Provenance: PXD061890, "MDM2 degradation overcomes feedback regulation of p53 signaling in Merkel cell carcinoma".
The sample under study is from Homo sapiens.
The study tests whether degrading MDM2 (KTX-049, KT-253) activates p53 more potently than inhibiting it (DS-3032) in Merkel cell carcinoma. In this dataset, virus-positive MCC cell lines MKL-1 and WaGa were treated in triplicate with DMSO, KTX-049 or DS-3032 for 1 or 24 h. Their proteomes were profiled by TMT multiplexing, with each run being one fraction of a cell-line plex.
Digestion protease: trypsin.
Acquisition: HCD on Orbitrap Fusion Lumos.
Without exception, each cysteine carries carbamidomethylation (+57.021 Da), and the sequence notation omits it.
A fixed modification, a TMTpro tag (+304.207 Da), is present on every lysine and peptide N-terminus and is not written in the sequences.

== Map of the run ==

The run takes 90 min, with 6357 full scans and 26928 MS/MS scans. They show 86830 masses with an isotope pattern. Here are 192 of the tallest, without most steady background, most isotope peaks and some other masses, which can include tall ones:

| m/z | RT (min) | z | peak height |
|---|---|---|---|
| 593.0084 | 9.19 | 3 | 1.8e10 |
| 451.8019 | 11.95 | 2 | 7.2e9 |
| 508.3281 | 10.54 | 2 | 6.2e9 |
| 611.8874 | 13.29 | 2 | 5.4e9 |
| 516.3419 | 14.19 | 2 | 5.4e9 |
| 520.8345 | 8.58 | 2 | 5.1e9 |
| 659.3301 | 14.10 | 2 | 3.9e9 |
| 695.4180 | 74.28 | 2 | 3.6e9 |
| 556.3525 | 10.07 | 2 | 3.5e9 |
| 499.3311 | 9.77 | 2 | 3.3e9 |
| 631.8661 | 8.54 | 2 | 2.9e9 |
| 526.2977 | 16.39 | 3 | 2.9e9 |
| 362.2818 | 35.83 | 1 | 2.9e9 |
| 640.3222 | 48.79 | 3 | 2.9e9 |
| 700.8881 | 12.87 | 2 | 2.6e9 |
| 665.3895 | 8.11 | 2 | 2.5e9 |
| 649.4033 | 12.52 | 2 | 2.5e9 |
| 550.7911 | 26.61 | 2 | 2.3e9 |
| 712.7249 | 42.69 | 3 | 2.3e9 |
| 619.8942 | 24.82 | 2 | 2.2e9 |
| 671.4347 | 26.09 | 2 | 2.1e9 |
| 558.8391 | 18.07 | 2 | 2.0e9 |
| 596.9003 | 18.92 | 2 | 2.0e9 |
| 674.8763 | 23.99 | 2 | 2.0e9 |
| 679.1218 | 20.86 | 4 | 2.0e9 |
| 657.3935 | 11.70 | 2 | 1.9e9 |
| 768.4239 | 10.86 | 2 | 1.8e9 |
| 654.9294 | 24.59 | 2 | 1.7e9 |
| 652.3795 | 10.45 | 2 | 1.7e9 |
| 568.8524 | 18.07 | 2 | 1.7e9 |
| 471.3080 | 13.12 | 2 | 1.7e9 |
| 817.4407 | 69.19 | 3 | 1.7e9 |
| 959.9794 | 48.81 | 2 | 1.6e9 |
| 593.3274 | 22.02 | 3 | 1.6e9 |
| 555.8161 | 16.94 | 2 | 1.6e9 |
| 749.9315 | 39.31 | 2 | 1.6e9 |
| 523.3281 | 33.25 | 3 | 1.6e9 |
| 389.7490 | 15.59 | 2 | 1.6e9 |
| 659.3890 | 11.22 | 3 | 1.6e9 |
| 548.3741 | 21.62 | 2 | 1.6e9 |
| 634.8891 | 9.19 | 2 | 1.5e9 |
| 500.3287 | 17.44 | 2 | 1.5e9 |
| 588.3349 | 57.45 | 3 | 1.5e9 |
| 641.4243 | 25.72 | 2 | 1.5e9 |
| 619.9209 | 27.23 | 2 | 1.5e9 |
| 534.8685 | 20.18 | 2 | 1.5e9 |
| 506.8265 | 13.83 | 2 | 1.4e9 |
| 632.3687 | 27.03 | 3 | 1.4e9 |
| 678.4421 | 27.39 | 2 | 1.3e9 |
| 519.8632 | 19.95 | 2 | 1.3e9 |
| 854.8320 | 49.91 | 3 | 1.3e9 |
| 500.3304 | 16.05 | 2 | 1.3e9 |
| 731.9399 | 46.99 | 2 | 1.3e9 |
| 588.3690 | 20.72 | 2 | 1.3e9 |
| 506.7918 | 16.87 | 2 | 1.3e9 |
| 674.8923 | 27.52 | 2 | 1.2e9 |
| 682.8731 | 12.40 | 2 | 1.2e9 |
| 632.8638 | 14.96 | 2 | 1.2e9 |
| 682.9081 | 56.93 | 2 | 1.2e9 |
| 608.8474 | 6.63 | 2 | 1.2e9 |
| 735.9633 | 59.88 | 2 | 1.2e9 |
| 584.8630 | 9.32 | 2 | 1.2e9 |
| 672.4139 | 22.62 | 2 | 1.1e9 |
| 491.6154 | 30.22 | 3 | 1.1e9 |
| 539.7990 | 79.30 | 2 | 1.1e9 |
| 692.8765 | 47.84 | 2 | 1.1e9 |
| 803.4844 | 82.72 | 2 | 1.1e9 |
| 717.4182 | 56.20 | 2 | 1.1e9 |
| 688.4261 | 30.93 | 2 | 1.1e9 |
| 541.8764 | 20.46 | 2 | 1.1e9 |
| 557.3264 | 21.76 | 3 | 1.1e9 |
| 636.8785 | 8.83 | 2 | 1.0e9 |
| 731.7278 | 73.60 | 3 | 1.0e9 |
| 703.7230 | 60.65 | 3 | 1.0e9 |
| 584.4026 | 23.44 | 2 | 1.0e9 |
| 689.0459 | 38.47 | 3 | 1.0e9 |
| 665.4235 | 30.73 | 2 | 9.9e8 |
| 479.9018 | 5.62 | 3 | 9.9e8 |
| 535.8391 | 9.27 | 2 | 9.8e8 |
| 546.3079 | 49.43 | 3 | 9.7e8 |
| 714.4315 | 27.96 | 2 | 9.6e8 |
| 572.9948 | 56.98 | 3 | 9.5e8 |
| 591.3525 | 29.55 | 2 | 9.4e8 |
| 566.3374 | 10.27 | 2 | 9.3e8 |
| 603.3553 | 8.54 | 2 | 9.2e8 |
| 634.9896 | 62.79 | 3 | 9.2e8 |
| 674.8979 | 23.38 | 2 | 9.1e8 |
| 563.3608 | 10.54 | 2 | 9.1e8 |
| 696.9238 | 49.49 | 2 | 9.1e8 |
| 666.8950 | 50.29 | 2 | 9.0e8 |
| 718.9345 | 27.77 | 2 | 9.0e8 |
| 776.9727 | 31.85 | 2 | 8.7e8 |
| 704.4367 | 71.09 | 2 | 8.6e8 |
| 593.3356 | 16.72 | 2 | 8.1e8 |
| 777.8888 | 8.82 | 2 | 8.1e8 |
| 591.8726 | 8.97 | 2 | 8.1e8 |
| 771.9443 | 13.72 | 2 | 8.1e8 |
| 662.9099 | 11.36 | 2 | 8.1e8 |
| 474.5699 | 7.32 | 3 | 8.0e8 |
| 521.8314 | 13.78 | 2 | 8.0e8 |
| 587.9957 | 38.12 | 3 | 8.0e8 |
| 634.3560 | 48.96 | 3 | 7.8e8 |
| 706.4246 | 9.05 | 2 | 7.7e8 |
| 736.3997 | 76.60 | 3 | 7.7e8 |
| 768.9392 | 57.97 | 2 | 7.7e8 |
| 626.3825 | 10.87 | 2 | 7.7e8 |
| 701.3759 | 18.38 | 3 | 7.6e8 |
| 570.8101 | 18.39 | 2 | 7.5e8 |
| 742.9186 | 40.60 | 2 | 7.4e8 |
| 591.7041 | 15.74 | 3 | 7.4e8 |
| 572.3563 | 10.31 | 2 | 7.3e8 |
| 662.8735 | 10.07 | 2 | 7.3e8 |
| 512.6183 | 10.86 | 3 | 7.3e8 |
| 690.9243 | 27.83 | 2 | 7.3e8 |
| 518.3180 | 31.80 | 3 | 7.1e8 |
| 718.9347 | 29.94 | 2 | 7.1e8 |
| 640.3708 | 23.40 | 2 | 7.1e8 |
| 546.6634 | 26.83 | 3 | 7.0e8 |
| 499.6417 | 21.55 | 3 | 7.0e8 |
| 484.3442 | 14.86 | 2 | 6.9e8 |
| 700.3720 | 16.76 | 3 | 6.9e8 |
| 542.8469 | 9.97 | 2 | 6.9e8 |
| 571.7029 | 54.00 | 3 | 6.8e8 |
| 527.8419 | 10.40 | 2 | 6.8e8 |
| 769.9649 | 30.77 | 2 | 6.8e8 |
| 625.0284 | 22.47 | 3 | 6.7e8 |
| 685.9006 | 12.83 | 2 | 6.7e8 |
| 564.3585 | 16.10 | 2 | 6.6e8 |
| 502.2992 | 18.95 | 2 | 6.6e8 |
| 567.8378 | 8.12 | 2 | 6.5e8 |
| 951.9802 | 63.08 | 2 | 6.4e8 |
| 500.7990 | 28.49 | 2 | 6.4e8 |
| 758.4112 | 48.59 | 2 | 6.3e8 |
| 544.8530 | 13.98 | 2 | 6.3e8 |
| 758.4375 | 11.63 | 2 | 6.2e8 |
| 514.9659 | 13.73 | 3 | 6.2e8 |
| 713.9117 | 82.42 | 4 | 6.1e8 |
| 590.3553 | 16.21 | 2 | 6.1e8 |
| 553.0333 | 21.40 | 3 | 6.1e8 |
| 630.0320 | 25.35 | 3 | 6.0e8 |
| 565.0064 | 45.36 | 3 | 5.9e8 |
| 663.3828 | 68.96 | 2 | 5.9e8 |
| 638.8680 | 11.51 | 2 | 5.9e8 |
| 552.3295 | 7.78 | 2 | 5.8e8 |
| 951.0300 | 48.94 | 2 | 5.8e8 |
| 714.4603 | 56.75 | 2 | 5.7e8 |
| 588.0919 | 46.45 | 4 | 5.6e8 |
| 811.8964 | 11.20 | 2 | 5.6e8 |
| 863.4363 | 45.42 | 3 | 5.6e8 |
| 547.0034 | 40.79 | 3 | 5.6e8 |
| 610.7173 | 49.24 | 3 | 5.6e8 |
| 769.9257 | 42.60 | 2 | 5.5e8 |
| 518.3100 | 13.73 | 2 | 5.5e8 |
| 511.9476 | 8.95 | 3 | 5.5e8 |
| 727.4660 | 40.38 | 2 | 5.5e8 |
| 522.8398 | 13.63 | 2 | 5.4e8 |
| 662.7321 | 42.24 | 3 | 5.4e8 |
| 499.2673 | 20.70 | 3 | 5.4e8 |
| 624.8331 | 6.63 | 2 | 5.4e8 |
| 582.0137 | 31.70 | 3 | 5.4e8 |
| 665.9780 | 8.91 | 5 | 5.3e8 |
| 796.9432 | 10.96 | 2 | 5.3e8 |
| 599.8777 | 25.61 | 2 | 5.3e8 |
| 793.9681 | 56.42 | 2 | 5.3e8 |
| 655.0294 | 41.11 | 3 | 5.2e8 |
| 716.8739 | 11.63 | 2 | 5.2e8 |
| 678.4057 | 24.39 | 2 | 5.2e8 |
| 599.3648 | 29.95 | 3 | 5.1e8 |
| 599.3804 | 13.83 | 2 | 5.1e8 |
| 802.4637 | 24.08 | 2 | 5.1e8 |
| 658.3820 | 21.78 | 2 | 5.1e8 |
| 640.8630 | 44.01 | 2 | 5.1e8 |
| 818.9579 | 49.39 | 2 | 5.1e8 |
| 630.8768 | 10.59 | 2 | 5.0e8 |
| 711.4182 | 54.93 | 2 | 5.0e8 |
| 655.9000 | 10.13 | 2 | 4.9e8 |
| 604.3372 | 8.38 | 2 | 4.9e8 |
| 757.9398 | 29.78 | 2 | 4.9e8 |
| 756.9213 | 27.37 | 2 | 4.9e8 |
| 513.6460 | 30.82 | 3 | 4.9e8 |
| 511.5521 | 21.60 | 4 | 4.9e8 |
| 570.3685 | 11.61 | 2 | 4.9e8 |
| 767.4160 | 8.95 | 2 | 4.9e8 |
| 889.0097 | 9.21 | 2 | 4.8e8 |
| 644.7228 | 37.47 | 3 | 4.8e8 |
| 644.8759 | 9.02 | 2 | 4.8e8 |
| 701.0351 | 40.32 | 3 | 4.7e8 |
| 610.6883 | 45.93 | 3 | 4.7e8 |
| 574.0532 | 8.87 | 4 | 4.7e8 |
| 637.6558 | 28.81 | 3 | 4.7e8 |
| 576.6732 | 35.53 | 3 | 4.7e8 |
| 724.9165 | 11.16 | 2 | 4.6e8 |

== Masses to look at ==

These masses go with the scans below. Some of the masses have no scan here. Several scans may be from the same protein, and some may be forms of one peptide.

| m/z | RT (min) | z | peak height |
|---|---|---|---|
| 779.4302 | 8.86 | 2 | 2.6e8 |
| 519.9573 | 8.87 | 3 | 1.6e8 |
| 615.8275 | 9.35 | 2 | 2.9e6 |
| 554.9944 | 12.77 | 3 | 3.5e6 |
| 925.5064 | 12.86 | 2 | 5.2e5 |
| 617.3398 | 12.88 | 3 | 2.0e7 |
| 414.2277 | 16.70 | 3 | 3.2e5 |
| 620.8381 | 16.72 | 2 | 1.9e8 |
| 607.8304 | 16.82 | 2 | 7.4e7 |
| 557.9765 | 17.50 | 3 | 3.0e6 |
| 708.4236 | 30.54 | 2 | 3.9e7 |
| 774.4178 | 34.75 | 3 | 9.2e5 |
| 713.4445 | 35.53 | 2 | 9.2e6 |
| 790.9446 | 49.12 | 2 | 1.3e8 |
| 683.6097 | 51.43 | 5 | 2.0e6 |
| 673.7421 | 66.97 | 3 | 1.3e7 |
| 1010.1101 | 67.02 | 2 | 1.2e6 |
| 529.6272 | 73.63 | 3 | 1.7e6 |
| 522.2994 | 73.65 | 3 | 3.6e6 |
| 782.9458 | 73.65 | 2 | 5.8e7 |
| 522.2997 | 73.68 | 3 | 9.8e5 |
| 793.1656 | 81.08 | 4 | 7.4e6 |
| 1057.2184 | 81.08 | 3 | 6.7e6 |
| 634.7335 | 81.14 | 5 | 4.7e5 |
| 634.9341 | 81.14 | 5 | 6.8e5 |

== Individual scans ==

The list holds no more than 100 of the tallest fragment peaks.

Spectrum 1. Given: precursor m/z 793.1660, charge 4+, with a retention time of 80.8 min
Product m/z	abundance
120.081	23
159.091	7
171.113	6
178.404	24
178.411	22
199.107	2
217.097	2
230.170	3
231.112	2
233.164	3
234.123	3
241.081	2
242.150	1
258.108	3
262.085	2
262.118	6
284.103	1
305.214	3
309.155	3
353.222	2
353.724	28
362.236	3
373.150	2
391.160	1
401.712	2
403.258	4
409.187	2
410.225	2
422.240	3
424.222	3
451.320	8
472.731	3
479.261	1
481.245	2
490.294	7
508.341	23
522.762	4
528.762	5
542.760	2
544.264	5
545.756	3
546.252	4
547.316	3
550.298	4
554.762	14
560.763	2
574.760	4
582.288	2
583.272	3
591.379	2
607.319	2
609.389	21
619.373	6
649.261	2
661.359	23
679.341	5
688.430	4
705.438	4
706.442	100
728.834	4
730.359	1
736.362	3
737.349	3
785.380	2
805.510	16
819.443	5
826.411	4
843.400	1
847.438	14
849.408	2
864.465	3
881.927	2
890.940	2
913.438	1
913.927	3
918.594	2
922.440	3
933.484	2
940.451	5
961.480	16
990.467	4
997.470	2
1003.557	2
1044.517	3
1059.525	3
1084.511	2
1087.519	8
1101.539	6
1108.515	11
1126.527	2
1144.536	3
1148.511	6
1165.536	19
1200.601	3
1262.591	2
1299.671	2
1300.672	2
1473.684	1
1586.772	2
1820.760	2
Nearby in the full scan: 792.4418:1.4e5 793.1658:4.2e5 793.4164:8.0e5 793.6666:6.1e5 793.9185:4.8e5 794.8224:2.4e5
ID: GQGNWNM(ox)GPPGGLQEFNFIVPTGK
Assignment confidence: high, 99%
Identified fragments:
706.44: y4
353.72: y4²⁺
661.36: b4
508.34: y2
120.08: Imm-F
609.39: y3
1165.54: b8
805.51: y5
961.48: b6
847.44: b5
1108.52: b7
451.32: y1
490.29: b2
159.09: Imm-W
262.12: int. FN
1101.54: b8-CH4SO
171.11: int. GL
1148.51: b8-NH3
819.44: a5
688.43: y4-H2O
550.30: int. PPGGLQ
403.26: y5²⁺
1044.52: b7-CH4SO
362.24: b1
258.11: int. QE
234.12: int. FN-CO
309.16: int. GPPG
547.32: b3
422.24: int. PPGGL
305.21: whole tag
262.09: int. NM(ox)
918.59: y6
199.11: int. PT
373.15: int. EFN-H2O
582.29: int. PGGLQE
1586.77: b13
591.38: y3-H2O
409.19: int. FNF
933.48: a6
1262.59: b9
1473.68: b12
391.16: int. EFN
242.15: int. LQ

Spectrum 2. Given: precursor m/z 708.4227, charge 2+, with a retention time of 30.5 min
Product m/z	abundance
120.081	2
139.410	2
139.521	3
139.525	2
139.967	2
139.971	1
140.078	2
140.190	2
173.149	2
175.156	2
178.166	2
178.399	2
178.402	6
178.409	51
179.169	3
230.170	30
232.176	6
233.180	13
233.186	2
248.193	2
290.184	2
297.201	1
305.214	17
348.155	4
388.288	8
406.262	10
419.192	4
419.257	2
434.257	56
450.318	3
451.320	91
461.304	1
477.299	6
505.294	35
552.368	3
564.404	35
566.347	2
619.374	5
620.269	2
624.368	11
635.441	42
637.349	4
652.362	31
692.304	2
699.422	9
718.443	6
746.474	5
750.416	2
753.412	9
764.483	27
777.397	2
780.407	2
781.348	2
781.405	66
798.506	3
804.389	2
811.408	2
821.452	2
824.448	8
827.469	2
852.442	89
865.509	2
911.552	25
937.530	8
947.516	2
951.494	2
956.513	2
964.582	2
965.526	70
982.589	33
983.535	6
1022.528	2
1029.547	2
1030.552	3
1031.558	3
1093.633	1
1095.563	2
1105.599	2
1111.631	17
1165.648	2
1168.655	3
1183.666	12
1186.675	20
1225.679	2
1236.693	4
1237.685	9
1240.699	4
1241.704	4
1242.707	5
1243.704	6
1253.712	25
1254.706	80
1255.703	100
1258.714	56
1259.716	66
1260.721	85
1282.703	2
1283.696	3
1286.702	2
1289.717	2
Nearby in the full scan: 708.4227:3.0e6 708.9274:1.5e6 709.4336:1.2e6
ID: EAFEAIK
Assignment confidence: low, 50%
Other candidates: EAFEALK - low, 50%
The I/L forms fit the peaks equally well.
Identified fragments (top candidate):
451.32: y1
852.44: b5
965.53: b6
781.41: b4
434.26: b1
635.44: y3
505.29: b2
564.40: y2
982.59: y6
652.36: b3
764.48: y4
911.55: y5
305.21: whole tag
624.37: a3
406.26: a1
699.42: parent-H2O²⁺
753.41: a4
937.53: a6
824.45: a5
477.30: a2
746.47: y4-H2O
348.16: int. AFE
419.19: int. AFEA
120.08: Imm-F
947.52: b6-H2O
964.58: y6-H2O

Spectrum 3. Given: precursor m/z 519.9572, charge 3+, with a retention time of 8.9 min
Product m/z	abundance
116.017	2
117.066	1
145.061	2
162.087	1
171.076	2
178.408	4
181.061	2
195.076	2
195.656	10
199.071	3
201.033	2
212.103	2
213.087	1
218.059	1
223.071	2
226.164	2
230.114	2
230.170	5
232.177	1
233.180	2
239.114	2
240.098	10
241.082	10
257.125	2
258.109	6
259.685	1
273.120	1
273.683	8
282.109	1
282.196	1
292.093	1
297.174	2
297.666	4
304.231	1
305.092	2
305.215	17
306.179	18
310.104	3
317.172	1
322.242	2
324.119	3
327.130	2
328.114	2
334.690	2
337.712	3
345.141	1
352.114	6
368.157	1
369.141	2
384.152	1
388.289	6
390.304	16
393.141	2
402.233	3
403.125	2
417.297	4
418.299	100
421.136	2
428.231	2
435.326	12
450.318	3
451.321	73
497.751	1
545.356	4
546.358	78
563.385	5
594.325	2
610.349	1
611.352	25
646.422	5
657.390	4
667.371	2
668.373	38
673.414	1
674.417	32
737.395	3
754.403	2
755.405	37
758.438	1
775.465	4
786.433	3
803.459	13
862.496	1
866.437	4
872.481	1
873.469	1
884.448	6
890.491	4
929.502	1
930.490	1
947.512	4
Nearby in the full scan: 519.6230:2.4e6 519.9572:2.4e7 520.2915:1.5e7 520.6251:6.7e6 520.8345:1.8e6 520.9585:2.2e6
ID: IQQESGCK
Assignment confidence: high, 99%
Identified fragments:
418.30: b1
546.36: b2
451.32: y1
668.37: y3
755.41: y4
674.42: b3
611.35: y2
306.18: y2²⁺
305.22: whole tag
390.30: a1
803.46: b4
240.10: int. QE-H2O
258.11: int. QE
884.45: y5
646.42: a3
866.44: y5-H2O
657.39: b3-NH3
890.49: b5
775.47: a4
297.67: y2-NH3²⁺
947.51: b6
786.43: b4-NH3
737.40: y4-H2O
327.13: int. QES-H2O
145.06: int. SG
230.11: int. QE-CO
257.13: int. QQ
334.69: y3²⁺
305.09: int. SGC
594.33: y2-NH3
226.16: y1²⁺
218.06: int. GC
497.75: y6-H2O²⁺
929.50: b6-H2O
930.49: b6-NH3
345.14: int. QES
117.07: int. SG-CO
862.50: a5
872.48: b5-H2O
873.47: b5-NH3

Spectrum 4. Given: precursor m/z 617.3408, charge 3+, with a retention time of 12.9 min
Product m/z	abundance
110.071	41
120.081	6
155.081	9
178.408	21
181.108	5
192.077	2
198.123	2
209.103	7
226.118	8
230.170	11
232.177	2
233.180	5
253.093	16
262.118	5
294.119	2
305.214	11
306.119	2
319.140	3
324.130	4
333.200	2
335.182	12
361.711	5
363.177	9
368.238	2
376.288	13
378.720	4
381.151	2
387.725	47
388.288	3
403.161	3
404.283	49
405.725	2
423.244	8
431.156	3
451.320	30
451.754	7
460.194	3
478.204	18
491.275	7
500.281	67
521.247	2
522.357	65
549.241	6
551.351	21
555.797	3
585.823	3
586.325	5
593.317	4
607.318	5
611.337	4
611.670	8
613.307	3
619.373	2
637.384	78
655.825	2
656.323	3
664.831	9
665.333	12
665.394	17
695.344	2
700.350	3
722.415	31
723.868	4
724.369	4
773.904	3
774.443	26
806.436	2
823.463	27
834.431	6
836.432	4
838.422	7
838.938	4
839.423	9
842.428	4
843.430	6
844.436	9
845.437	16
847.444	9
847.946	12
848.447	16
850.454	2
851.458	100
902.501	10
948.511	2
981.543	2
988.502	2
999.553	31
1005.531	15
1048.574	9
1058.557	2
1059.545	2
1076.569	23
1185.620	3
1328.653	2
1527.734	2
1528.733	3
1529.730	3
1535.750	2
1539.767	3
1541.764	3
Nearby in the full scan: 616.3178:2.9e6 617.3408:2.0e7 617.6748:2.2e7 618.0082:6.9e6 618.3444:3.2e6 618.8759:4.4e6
ID: VFNGEPGAHDAK
Assignment confidence: high, 99%
Identified fragments:
851.46: b5
637.38: y3
500.28: y7²⁺
522.36: y2
404.28: b1
387.73: y4²⁺
110.07: Imm-H
722.42: b4
999.55: y7
451.32: y1
823.46: a5
774.44: y4
1076.57: b8
551.35: b2
478.20: int. PGAHD
665.39: b3
253.09: int. HD
1005.53: b7
376.29: a1
665.33: b10²⁺ iso1
305.21: whole tag
902.50: y6
363.18: int. PGAH
664.83: b10²⁺
155.08: int. PG
1048.57: a8
611.67: parent-NH3³⁺
226.12: int. PGA
423.24: y5²⁺
491.28: y7-H2O²⁺
451.75: y6²⁺
209.10: int. AH
834.43: b5-NH3
120.08: Imm-F
549.24: int. PGAHDA
607.32: b9²⁺
181.11: int. AH-CO
262.12: int. FN
324.13: int. AHD
611.34: parent-H2O³⁺
724.37: y11²⁺ iso1
723.87: y11²⁺
378.72: y4-H2O²⁺
593.32: y9²⁺
700.35: b11²⁺
1185.62: y9
656.32: b10-NH3²⁺
555.80: y8-H2O²⁺
319.14: int. FNG
381.15: int. GAHD
1328.65: b10
948.51: b6
619.37: y3-H2O
988.50: b7-NH3
981.54: y7-H2O
1059.55: b8-NH3
655.83: b10-H2O²⁺
1058.56: b8-H2O

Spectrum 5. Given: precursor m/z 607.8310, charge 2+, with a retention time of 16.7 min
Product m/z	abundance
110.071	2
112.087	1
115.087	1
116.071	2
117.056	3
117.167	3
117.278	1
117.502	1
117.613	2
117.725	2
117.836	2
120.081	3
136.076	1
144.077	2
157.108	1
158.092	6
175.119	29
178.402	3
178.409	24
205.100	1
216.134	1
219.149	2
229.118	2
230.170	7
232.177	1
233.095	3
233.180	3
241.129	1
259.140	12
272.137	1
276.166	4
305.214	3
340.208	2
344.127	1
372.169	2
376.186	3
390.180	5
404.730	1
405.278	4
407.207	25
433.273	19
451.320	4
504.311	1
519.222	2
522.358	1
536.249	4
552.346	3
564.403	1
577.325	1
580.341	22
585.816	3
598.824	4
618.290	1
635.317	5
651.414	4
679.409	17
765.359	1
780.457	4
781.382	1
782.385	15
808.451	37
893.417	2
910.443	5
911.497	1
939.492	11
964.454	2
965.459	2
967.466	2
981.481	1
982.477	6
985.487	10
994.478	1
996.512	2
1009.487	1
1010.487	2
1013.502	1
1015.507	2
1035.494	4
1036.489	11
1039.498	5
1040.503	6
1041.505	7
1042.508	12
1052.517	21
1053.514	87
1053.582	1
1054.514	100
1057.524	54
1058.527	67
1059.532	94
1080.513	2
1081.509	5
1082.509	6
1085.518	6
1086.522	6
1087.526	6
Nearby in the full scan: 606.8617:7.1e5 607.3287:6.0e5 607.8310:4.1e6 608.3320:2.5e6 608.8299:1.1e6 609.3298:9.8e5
ID: QFVEMTR
Assignment confidence: high, 99%
Identified fragments:
808.45: b4
175.12: y1
407.21: y3
580.34: b2
433.27: b1
679.41: b3
782.39: y6
259.14: y2-NH3
939.49: b5
158.09: y1-NH3
635.32: y5
390.18: y3-NH3
276.17: y2
780.46: a4
536.25: y4
405.28: a1
651.41: a3
598.82: parent-H2O²⁺
120.08: Imm-F
305.21: whole tag
376.19: int. FVE
552.35: a2
519.22: y4-NH3
765.36: y6-NH3
911.50: a5
112.09: Imm-R-NH3
157.11: y1-H2O
618.29: y5-NH3

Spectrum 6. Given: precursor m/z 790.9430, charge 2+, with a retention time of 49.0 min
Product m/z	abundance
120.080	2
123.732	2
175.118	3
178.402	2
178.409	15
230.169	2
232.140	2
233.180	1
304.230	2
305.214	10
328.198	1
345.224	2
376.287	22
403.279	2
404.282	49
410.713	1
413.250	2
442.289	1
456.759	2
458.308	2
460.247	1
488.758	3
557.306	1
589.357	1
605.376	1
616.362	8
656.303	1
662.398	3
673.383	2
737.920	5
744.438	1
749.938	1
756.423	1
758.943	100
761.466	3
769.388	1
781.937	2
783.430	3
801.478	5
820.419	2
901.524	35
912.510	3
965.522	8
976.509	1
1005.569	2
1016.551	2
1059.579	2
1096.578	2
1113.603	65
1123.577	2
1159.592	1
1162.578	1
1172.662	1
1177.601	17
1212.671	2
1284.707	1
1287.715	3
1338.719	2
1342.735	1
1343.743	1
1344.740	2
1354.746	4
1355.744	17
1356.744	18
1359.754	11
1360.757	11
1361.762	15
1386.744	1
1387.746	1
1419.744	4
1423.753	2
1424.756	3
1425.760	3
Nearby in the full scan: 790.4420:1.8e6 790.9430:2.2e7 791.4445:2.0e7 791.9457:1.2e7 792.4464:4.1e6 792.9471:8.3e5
ID: VPDGM(ox)VGFIIGR
Assignment confidence: high, 99%
Identified fragments:
758.94: parent-CH4SO²⁺
1113.60: y11-CH4SO
404.28: b1
901.52: y9-CH4SO
376.29: a1
1177.60: y11
305.21: whole tag
616.36: b3
965.52: y9
175.12: y1
761.47: y7
662.40: y6
912.51: b7-CH4SO
1059.58: b8-CH4SO
1016.55: y10-CH4SO
781.94: parent-H2O²⁺
232.14: y2
345.22: y3
820.42: b5
120.08: Imm-F
673.38: b4
458.31: y4
1123.58: b8
1172.66: b9-CH4SO
976.51: b7
744.44: y7-NH3
1159.59: y11-H2O
328.20: y3-NH3
756.42: b5-CH4SO
605.38: y5

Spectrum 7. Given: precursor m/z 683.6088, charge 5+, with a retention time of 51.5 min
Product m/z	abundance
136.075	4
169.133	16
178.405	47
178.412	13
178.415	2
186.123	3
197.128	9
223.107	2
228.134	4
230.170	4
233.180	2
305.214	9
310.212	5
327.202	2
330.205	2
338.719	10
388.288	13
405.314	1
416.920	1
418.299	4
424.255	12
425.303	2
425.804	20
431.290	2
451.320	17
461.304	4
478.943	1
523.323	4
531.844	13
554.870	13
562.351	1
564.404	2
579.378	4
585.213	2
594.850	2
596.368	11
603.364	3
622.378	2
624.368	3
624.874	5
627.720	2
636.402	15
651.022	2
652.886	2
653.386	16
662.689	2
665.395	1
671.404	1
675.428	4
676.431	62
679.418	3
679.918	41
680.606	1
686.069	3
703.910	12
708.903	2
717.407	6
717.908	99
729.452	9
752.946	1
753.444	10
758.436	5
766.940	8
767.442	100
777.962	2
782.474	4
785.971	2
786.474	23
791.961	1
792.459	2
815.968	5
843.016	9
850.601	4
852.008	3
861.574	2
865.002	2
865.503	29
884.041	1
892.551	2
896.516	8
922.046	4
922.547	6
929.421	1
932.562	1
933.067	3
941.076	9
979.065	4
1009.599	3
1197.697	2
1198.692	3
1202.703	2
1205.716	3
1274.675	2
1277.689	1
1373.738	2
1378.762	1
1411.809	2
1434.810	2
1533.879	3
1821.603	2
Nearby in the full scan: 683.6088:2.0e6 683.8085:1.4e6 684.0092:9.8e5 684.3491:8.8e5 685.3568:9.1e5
ID: LKPDEGGEVPVLNVSYKPQK
Assignment confidence: high, 99%
Identified fragments:
767.44: b9²⁺
717.91: b8²⁺
676.43: y3
679.92: y6²⁺
865.50: b11²⁺
786.47: y8²⁺
425.80: b2²⁺
451.32: y1
169.13: int. VP-CO
653.39: b7²⁺
636.40: y5²⁺
531.84: b4²⁺
554.87: y4²⁺
424.26: int. PVLN
596.37: b5²⁺
338.72: y3²⁺
197.13: int. VP
729.45: y7²⁺
843.02: y9²⁺
941.08: y11²⁺
305.21: whole tag
922.55: b12²⁺ iso1
310.21: int. PVL
815.97: b10²⁺
624.87: b6²⁺
758.44: b9-H2O²⁺
418.30: b1
922.05: b12²⁺
579.38: y2
228.13: int. LN
523.32: int. PVLNV
782.47: int. VSYK
136.08: Imm-Y
850.60: b2
979.07: b13²⁺
1533.88: b9
933.07: y11-NH3²⁺ iso1
708.90: b8-H2O²⁺
585.21: int. PDEGGE
627.72: y11³⁺
892.55: y10²⁺
327.20: int. VLN
1434.81: b8
777.96: y8-NH3²⁺
330.21: y3-NH3²⁺
671.40: y6-NH3²⁺
932.56: y11-NH3²⁺
884.04: y10-NH3²⁺
562.35: y9³⁺

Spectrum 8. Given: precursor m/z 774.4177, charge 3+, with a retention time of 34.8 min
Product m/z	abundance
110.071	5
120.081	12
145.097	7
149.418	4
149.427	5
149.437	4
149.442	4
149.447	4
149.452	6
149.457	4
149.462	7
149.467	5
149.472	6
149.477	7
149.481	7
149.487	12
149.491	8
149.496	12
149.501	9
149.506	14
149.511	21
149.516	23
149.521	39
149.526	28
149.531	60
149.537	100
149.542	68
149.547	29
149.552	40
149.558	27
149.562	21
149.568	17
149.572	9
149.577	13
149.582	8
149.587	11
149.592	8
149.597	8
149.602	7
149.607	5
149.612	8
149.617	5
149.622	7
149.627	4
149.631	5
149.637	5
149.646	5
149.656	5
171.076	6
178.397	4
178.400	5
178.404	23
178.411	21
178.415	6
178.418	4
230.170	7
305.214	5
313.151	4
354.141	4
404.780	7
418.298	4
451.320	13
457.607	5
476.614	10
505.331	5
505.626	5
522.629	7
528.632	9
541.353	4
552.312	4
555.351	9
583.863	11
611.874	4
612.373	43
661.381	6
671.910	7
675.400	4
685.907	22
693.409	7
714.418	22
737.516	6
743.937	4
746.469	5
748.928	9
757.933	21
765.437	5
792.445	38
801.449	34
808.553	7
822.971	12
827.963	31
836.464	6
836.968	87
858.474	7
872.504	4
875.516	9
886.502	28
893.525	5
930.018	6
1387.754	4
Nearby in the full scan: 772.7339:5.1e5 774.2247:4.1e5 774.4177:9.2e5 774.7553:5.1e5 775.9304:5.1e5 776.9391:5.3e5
ID: KAPGFGGFGSSAVSGGSTAA
Assignment confidence: high, 99%
Identified fragments:
836.97: b12²⁺
612.37: b7²⁺
792.45: b11-H2O²⁺
801.45: b11²⁺
827.96: b12-H2O²⁺
886.50: b13²⁺
714.42: b9²⁺
685.91: b8²⁺
757.93: b10²⁺
120.08: Imm-F
583.86: b6²⁺
748.93: b10-H2O²⁺
555.35: b5²⁺
808.55: b2
404.78: b2²⁺
930.02: b14²⁺
737.52: b1
305.21: whole tag

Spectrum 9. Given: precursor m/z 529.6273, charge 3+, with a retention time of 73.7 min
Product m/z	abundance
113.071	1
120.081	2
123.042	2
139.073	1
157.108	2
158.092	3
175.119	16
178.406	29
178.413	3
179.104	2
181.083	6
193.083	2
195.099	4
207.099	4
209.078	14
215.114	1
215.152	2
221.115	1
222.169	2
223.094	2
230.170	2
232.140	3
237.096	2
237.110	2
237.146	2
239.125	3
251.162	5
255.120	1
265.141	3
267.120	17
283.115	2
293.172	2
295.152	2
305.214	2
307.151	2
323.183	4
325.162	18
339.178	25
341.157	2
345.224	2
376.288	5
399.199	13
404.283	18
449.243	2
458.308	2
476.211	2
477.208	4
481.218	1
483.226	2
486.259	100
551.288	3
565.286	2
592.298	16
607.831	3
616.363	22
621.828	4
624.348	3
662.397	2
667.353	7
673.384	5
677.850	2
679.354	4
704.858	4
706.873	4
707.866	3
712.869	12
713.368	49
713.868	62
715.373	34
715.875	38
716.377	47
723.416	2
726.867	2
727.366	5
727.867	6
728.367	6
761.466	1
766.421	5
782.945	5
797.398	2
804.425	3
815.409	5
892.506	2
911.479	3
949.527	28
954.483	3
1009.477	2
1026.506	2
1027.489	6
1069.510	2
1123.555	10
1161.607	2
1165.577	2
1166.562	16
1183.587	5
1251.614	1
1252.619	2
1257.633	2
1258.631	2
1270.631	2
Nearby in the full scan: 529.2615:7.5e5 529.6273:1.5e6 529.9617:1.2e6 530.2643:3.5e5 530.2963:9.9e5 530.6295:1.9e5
Compared with scan 6, the neutral mass is about 5.99 Da heavier. Recurring here: scan 6's b1, y1, y2, y3, y4, y6 and y7. Shifted by that mass: scan 6's y11 to 1183.59.
ID: VPDGMVGFIIGR and a sodium ion in place of a proton (+21.982 Da), position not fixed by the fragments
Assignment confidence: fairly high, 90%
Identified fragments:
949.53: y9
404.28: b1
1166.56: y11-NH3
592.30: y11²⁺
175.12: y1
376.29: a1
1183.59: y11
158.09: y1-NH3
232.14: y2
1165.58: y11-H2O
345.22: y3
1069.51: y10-NH3
305.21: whole tag
662.40: y6
458.31: y4
892.51: y8
157.11: y1-H2O
120.08: Imm-F
215.11: y2-NH3
761.47: y7

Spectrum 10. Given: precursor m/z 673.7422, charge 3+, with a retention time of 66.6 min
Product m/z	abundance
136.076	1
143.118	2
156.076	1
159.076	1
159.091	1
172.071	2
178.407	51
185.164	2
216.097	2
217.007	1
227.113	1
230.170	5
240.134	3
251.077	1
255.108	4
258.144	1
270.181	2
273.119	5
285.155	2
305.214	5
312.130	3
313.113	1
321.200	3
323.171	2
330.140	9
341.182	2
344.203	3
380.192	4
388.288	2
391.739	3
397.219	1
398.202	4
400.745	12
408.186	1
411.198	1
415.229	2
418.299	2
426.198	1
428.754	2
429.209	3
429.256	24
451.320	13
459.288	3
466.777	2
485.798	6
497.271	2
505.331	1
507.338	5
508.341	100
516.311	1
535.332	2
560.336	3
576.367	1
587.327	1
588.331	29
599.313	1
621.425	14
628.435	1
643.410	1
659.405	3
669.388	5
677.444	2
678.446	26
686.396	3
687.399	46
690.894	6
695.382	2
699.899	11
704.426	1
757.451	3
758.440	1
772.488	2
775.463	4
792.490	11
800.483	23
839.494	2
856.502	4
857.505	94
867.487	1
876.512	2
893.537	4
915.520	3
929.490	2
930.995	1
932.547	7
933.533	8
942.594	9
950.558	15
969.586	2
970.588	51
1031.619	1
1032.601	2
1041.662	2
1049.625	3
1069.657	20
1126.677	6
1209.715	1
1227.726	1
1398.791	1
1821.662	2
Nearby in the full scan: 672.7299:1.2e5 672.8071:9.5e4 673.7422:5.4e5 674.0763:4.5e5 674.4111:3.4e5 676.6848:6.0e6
ID: PGEVLGLVGTNGIGK
Assignment confidence: high, 99%
Identified fragments:
508.34: y2
857.51: b6
970.59: b7
687.40: b4
588.33: b3
678.45: y4
800.48: b5
1069.66: b8
950.56: y7
621.43: y3
451.32: y1
792.49: y5
330.14: int. GTNG
942.59: a7
933.53: y7-NH3
932.55: y7-H2O
1126.68: b9
669.39: b4-H2O
273.12: int. GTN
305.21: whole tag
893.54: y6
775.46: y5-NH3
255.11: int. GTN-H2O
659.41: a4
1049.63: y8
560.34: a3
240.13: int. VGT-H2O
459.29: b2
876.51: y6-NH3
172.07: int. NG
839.49: b6-H2O
285.16: int. NGI
466.78: y7-H2O²⁺
216.10: int. TN
270.18: int. VLG
772.49: a5
1032.60: y8-NH3
1041.66: a8
1398.79: b12
516.31: y8-H2O²⁺
159.08: int. GT
258.14: int. VGT
1227.73: b10
1209.72: b10-H2O
1031.62: y8-H2O

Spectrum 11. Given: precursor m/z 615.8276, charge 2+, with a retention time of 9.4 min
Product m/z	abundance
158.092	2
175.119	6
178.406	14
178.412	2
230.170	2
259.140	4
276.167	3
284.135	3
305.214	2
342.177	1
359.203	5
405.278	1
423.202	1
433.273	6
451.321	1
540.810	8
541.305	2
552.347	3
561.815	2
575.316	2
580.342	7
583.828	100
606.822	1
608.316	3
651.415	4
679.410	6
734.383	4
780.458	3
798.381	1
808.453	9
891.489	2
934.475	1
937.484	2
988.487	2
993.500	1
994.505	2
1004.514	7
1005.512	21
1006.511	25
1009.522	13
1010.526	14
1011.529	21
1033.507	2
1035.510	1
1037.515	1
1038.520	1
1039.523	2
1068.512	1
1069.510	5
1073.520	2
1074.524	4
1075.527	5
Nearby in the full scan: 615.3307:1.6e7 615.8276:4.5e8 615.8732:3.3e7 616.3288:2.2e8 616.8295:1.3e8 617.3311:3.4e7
Against scan 5, the neutral mass is about 15.99 Da heavier. Recurring here: scan 5's b1, b2, b3, b4, y1 and y2. Shifted by that mass: scan 5's y3 to 423.20, y6 to 798.38.
ID: QFVEM(ox)TR
Assignment confidence: high, 99%
Identified fragments:
583.83: parent-CH4SO²⁺
808.45: b4
580.34: b2
679.41: b3
175.12: y1
433.27: b1
359.20: y3-CH4SO
259.14: y2-NH3
651.42: a3
734.38: y6-CH4SO
780.46: a4
552.35: a2
276.17: y2
937.48: b5-H2O
891.49: b5-CH4SO
158.09: y1-NH3
1039.52: b6-H2O iso1
305.21: whole tag
798.38: y6
1038.52: b6-H2O
423.20: y3
405.28: a1
606.82: parent-H2O²⁺

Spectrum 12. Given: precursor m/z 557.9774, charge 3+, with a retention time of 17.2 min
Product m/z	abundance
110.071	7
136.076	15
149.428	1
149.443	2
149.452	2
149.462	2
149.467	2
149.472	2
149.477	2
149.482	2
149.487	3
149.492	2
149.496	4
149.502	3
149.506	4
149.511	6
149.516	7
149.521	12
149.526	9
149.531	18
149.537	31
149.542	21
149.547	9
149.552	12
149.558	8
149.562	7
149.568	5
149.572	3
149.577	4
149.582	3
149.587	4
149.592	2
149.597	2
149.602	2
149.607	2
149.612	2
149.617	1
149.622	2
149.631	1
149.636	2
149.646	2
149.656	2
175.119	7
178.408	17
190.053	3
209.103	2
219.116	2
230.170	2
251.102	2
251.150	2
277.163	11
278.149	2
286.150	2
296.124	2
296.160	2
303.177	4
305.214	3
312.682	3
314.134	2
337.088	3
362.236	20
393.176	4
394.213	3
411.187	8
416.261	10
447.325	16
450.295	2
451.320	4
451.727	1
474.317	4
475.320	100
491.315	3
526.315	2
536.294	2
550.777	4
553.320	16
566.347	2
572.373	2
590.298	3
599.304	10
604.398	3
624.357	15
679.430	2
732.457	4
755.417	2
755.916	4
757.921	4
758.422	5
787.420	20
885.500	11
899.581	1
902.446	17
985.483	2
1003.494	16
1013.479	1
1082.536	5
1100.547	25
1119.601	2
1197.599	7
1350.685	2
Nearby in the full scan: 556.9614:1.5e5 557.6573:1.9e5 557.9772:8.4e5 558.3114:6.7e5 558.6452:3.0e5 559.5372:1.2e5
ID: GLPPTDYAHLQR
Assignment confidence: high, 99%
Identified fragments:
475.32: b2
1100.55: y9
362.24: b1
787.42: y6
902.45: y7
1003.49: y8
553.32: y4
447.33: a2
136.08: Imm-Y
624.36: y5
885.50: b6
277.16: y4²⁺
416.26: y3
599.30: y10²⁺
411.19: int. PPTD
110.07: Imm-H
1197.60: y10
175.12: y1
1082.54: y9-H2O
550.78: y9²⁺
303.18: y2
394.21: y6²⁺
305.21: whole tag
312.68: y5²⁺
590.30: y10-H2O²⁺
1119.60: b8
314.13: int. PTD
536.29: y4-NH3
278.15: int. PPT-H2O
251.15: int. HL
209.10: int. AH
296.12: int. PTD-H2O
286.15: y2-NH3
985.48: y8-H2O
296.16: int. PPT
572.37: b3
451.73: y7²⁺

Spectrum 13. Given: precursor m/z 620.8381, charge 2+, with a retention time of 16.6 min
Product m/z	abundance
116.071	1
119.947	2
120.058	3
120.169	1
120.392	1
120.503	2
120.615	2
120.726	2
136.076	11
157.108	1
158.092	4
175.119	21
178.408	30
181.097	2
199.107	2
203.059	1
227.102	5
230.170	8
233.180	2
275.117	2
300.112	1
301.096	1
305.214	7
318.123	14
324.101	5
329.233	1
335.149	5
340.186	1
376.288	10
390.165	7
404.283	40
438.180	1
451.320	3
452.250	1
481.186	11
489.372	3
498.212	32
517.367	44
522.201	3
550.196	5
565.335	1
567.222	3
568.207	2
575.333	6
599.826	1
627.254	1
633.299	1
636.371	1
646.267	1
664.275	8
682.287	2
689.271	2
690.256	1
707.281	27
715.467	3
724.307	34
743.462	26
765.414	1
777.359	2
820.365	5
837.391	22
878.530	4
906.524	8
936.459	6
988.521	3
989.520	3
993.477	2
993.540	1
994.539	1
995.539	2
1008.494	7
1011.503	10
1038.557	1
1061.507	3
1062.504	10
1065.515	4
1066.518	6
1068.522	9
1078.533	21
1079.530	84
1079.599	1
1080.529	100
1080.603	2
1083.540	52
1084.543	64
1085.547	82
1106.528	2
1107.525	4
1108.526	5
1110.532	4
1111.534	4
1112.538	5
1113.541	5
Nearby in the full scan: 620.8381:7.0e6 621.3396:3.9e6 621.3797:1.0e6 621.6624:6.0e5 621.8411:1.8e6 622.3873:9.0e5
ID: VIPEYCR
Assignment confidence: high, 99%
Identified fragments:
517.37: b2
404.28: b1
724.31: y5
498.21: y3
707.28: y5-NH3
743.46: b4
837.39: y6
175.12: y1
318.12: y2-NH3
481.19: y3-NH3
136.08: Imm-Y
376.29: a1
906.52: b5
390.17: int. PEY
305.21: whole tag
820.37: y6-NH3
550.20: int. PEYC
335.15: y2
878.53: a5
158.09: y1-NH3
715.47: a4
489.37: a2
627.25: y4
340.19: int. IPE
157.11: y1-H2O

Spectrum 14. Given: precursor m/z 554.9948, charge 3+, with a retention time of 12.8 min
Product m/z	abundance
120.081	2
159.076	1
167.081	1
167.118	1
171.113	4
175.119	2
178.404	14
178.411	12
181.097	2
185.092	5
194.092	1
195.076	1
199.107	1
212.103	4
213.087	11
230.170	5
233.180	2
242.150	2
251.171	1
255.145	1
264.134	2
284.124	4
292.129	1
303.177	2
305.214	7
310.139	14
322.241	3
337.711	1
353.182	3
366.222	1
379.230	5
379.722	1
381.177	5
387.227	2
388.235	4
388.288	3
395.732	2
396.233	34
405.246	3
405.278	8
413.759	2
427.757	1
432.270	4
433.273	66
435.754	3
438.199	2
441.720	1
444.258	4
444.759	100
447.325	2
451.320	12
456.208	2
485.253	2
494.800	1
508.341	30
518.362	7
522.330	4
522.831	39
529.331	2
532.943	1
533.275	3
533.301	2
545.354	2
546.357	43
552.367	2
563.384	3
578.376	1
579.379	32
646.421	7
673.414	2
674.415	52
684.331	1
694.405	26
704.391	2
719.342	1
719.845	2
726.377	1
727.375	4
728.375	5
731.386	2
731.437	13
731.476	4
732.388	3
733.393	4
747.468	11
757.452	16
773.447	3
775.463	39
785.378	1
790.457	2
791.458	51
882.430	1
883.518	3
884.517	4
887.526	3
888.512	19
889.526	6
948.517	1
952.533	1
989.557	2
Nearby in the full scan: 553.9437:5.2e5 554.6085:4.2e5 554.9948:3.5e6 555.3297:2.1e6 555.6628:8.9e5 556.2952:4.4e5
ID: QIQTPPDAGK
Assignment confidence: high, 99%
Identified fragments:
444.76: y6²⁺
433.27: b1
674.42: b3
791.46: y5
546.36: b2
775.46: b4
396.23: y5²⁺
579.38: y3
508.34: y2
694.41: y4
888.51: y6
757.45: b4-H2O
310.14: int. PPD
451.32: y1
747.47: a4
213.09: int. PD
405.28: a1
518.36: a2
305.21: whole tag
646.42: a3
381.18: int. PPDA
185.09: int. PD-CO
171.11: int. TP-CO
284.12: int. PDA
435.75: y6-H2O²⁺
773.45: y5-H2O
387.23: y5-H2O²⁺
529.33: b2-NH3
242.15: int. IQ
989.56: y7
181.10: int. TP-H2O
438.20: int. PPDAG
952.53: b6-NH3
199.11: int. TP

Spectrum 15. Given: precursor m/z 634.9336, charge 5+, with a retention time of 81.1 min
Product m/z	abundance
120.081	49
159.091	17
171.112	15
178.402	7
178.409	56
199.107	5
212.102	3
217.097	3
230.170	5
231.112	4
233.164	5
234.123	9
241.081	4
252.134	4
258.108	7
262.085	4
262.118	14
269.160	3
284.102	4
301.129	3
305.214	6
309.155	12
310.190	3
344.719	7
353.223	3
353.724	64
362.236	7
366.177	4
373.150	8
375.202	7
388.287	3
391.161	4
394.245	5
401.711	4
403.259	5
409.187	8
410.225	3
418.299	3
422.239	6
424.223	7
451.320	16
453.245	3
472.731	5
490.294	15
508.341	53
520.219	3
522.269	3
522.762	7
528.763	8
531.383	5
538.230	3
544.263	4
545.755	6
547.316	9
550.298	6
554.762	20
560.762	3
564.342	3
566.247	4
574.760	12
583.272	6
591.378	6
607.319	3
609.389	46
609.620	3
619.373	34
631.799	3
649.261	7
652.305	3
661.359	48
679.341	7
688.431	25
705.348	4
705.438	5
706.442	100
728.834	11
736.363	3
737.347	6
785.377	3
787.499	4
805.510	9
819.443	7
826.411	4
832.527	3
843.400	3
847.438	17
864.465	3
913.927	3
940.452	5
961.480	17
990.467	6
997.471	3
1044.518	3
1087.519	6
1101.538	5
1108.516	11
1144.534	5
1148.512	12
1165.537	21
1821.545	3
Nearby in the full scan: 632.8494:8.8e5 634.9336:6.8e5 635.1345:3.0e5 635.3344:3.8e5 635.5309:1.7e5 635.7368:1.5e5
ID: GQGNWNM(ox)GPPGGLQEFNFIVPTGK as its M+1 isotope
Assignment confidence: fairly high, 95%
Identified fragments:
706.44: y4
353.72: y4²⁺
508.34: y2
120.08: Imm-F
661.36: b4
609.39: y3
688.43: y4-H2O
1165.54: b8
961.48: b6
847.44: b5
159.09: Imm-W
451.32: y1
490.29: b2
171.11: int. GL
262.12: int. FN
1148.51: b8-NH3
309.16: int. GPPG
1108.52: b7
805.51: y5
547.32: b3
234.12: int. FN-CO
409.19: int. FNF
373.15: int. EFN-H2O
344.72: y4-H2O²⁺
362.24: b1
258.11: int. QE
819.44: a5
375.20: int. NFI
422.24: int. PPGGL
550.30: int. PPGGLQ
305.21: whole tag
591.38: y3-H2O
199.11: int. PT
403.26: y5²⁺
1101.54: b8-CH4SO
262.09: int. NM(ox)
252.13: int. GPP
787.50: y5-H2O
391.16: int. EFN
538.23: int. EFNF
212.10: int. PGG
1044.52: b7-CH4SO
453.25: int. PGGLQ
522.27: int. FNFI
301.13: int. NW

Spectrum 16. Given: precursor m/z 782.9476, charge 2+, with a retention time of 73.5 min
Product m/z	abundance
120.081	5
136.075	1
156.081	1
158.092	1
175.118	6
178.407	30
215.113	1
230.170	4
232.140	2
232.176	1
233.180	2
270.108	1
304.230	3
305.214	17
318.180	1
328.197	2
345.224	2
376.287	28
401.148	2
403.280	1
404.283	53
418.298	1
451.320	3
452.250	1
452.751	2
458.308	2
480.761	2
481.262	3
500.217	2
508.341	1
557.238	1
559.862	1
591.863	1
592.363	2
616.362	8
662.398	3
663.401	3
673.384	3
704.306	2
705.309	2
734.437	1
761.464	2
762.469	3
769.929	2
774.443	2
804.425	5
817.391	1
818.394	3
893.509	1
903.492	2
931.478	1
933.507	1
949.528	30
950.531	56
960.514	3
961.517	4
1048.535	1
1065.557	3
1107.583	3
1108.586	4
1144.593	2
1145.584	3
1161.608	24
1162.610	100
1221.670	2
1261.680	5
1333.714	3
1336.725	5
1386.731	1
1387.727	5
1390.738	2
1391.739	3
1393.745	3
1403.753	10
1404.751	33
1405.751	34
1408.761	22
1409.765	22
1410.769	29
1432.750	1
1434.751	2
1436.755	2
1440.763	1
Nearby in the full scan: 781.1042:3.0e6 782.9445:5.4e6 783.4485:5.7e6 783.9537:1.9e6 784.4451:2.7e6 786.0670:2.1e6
Relative to scan 6, the neutral mass is about 15.99 Da lighter. The peaks in common include that scan's b3, b4, y1, y2, y3, y4, y6 and y7. Moved by the same mass: scan 6's b5 to 804.43, b7 to 960.51, b8 to 1107.58, y9 to 949.53, y11 to 1161.61.
ID: VPDGMVGFIIGR
Assignment confidence: high, 99%
Identified fragments:
404.28: b1
949.53: y9
376.29: a1
1161.61: y11
305.21: whole tag
616.36: b3
175.12: y1
804.43: b5
120.08: Imm-F
960.51: b7
673.38: b4
662.40: y6
1107.58: b8
401.15: int. PDGM
345.22: y3
500.22: int. PDGMV
232.14: y2
328.20: y3-NH3
903.49: b6
458.31: y4
761.46: y7
215.11: y2-NH3
557.24: int. PDGMVG
270.11: int. PDG
318.18: int. GFI
158.09: y1-NH3

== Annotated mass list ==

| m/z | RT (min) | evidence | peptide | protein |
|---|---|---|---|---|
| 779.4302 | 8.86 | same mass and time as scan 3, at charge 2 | IQQESGCK | FUBP1 |
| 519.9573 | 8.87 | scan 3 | IQQESGCK | FUBP1 |
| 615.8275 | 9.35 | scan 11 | QFVEM(ox)TR | ARCN1 |
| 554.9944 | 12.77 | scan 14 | QIQTPPDAGK | TAF3 |
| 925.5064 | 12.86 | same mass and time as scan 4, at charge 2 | VFNGEPGAHDAK | NSD2 |
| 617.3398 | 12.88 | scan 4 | VFNGEPGAHDAK | NSD2 |
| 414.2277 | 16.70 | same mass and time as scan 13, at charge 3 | VIPEYCR | ARCN1 |
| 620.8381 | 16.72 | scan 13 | VIPEYCR | ARCN1 |
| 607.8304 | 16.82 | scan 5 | QFVEMTR | ARCN1 |
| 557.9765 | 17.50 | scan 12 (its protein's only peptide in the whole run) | GLPPTDYAHLQR | OSBPL7 (rests on one peptide) |
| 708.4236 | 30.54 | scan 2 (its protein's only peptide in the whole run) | EAFEAIK (I or L uncertain) | MRPL57 (or a close relative) (rests on one peptide) |
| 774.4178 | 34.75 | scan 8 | KAPGFGGFGSSAVSGGSTAA | ARCN1 |
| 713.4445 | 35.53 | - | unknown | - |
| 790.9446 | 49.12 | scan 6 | VPDGM(ox)VGFIIGR | FUBP1 |
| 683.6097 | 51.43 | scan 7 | LKPDEGGEVPVLNVSYKPQK | ABCE1 |
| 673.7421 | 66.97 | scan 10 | PGEVLGLVGTNGIGK | ABCE1 |
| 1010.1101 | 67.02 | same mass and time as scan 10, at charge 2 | PGEVLGLVGTNGIGK | ABCE1 |
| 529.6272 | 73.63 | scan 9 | VPDGMVGFIIGR, carrying a sodium ion in place of a proton (+21.982 Da) at an undetermined site | FUBP1 |
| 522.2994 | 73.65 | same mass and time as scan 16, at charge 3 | VPDGMVGFIIGR | FUBP1 |
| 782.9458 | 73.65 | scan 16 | VPDGMVGFIIGR | FUBP1 |
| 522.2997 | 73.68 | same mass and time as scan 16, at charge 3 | VPDGMVGFIIGR | FUBP1 |
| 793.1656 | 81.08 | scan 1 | GQGNWNM(ox)GPPGGLQEFNFIVPTGK | FUBP1 |
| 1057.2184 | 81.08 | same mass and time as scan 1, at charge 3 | GQGNWNM(ox)GPPGGLQEFNFIVPTGK | FUBP1 |
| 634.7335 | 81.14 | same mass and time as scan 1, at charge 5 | GQGNWNM(ox)GPPGGLQEFNFIVPTGK | FUBP1 |
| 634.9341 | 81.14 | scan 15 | GQGNWNM(ox)GPPGGLQEFNFIVPTGK as its M+1 isotope | FUBP1 |

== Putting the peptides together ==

- Scans 1, 3, 6, 9, 15 and 16: 3 peptides of Far upstream element-binding protein 1 (FUBP1, Q96AE4). These scans cover residues 107-118, 126-133 and 364-387 of its 644 residues.
- Scans 5, 8, 11 and 13: 3 peptides of Coatomer subunit delta (ARCN1, P48444). These scans cover residues 20-26, 89-95 and 179-198 of its 511 residues.
- Scans 7 and 10: 2 peptides of ATP-binding cassette sub-family E member 1 (ABCE1, P61221). These scans cover residues 102-116 and 396-415 of its 599 residues.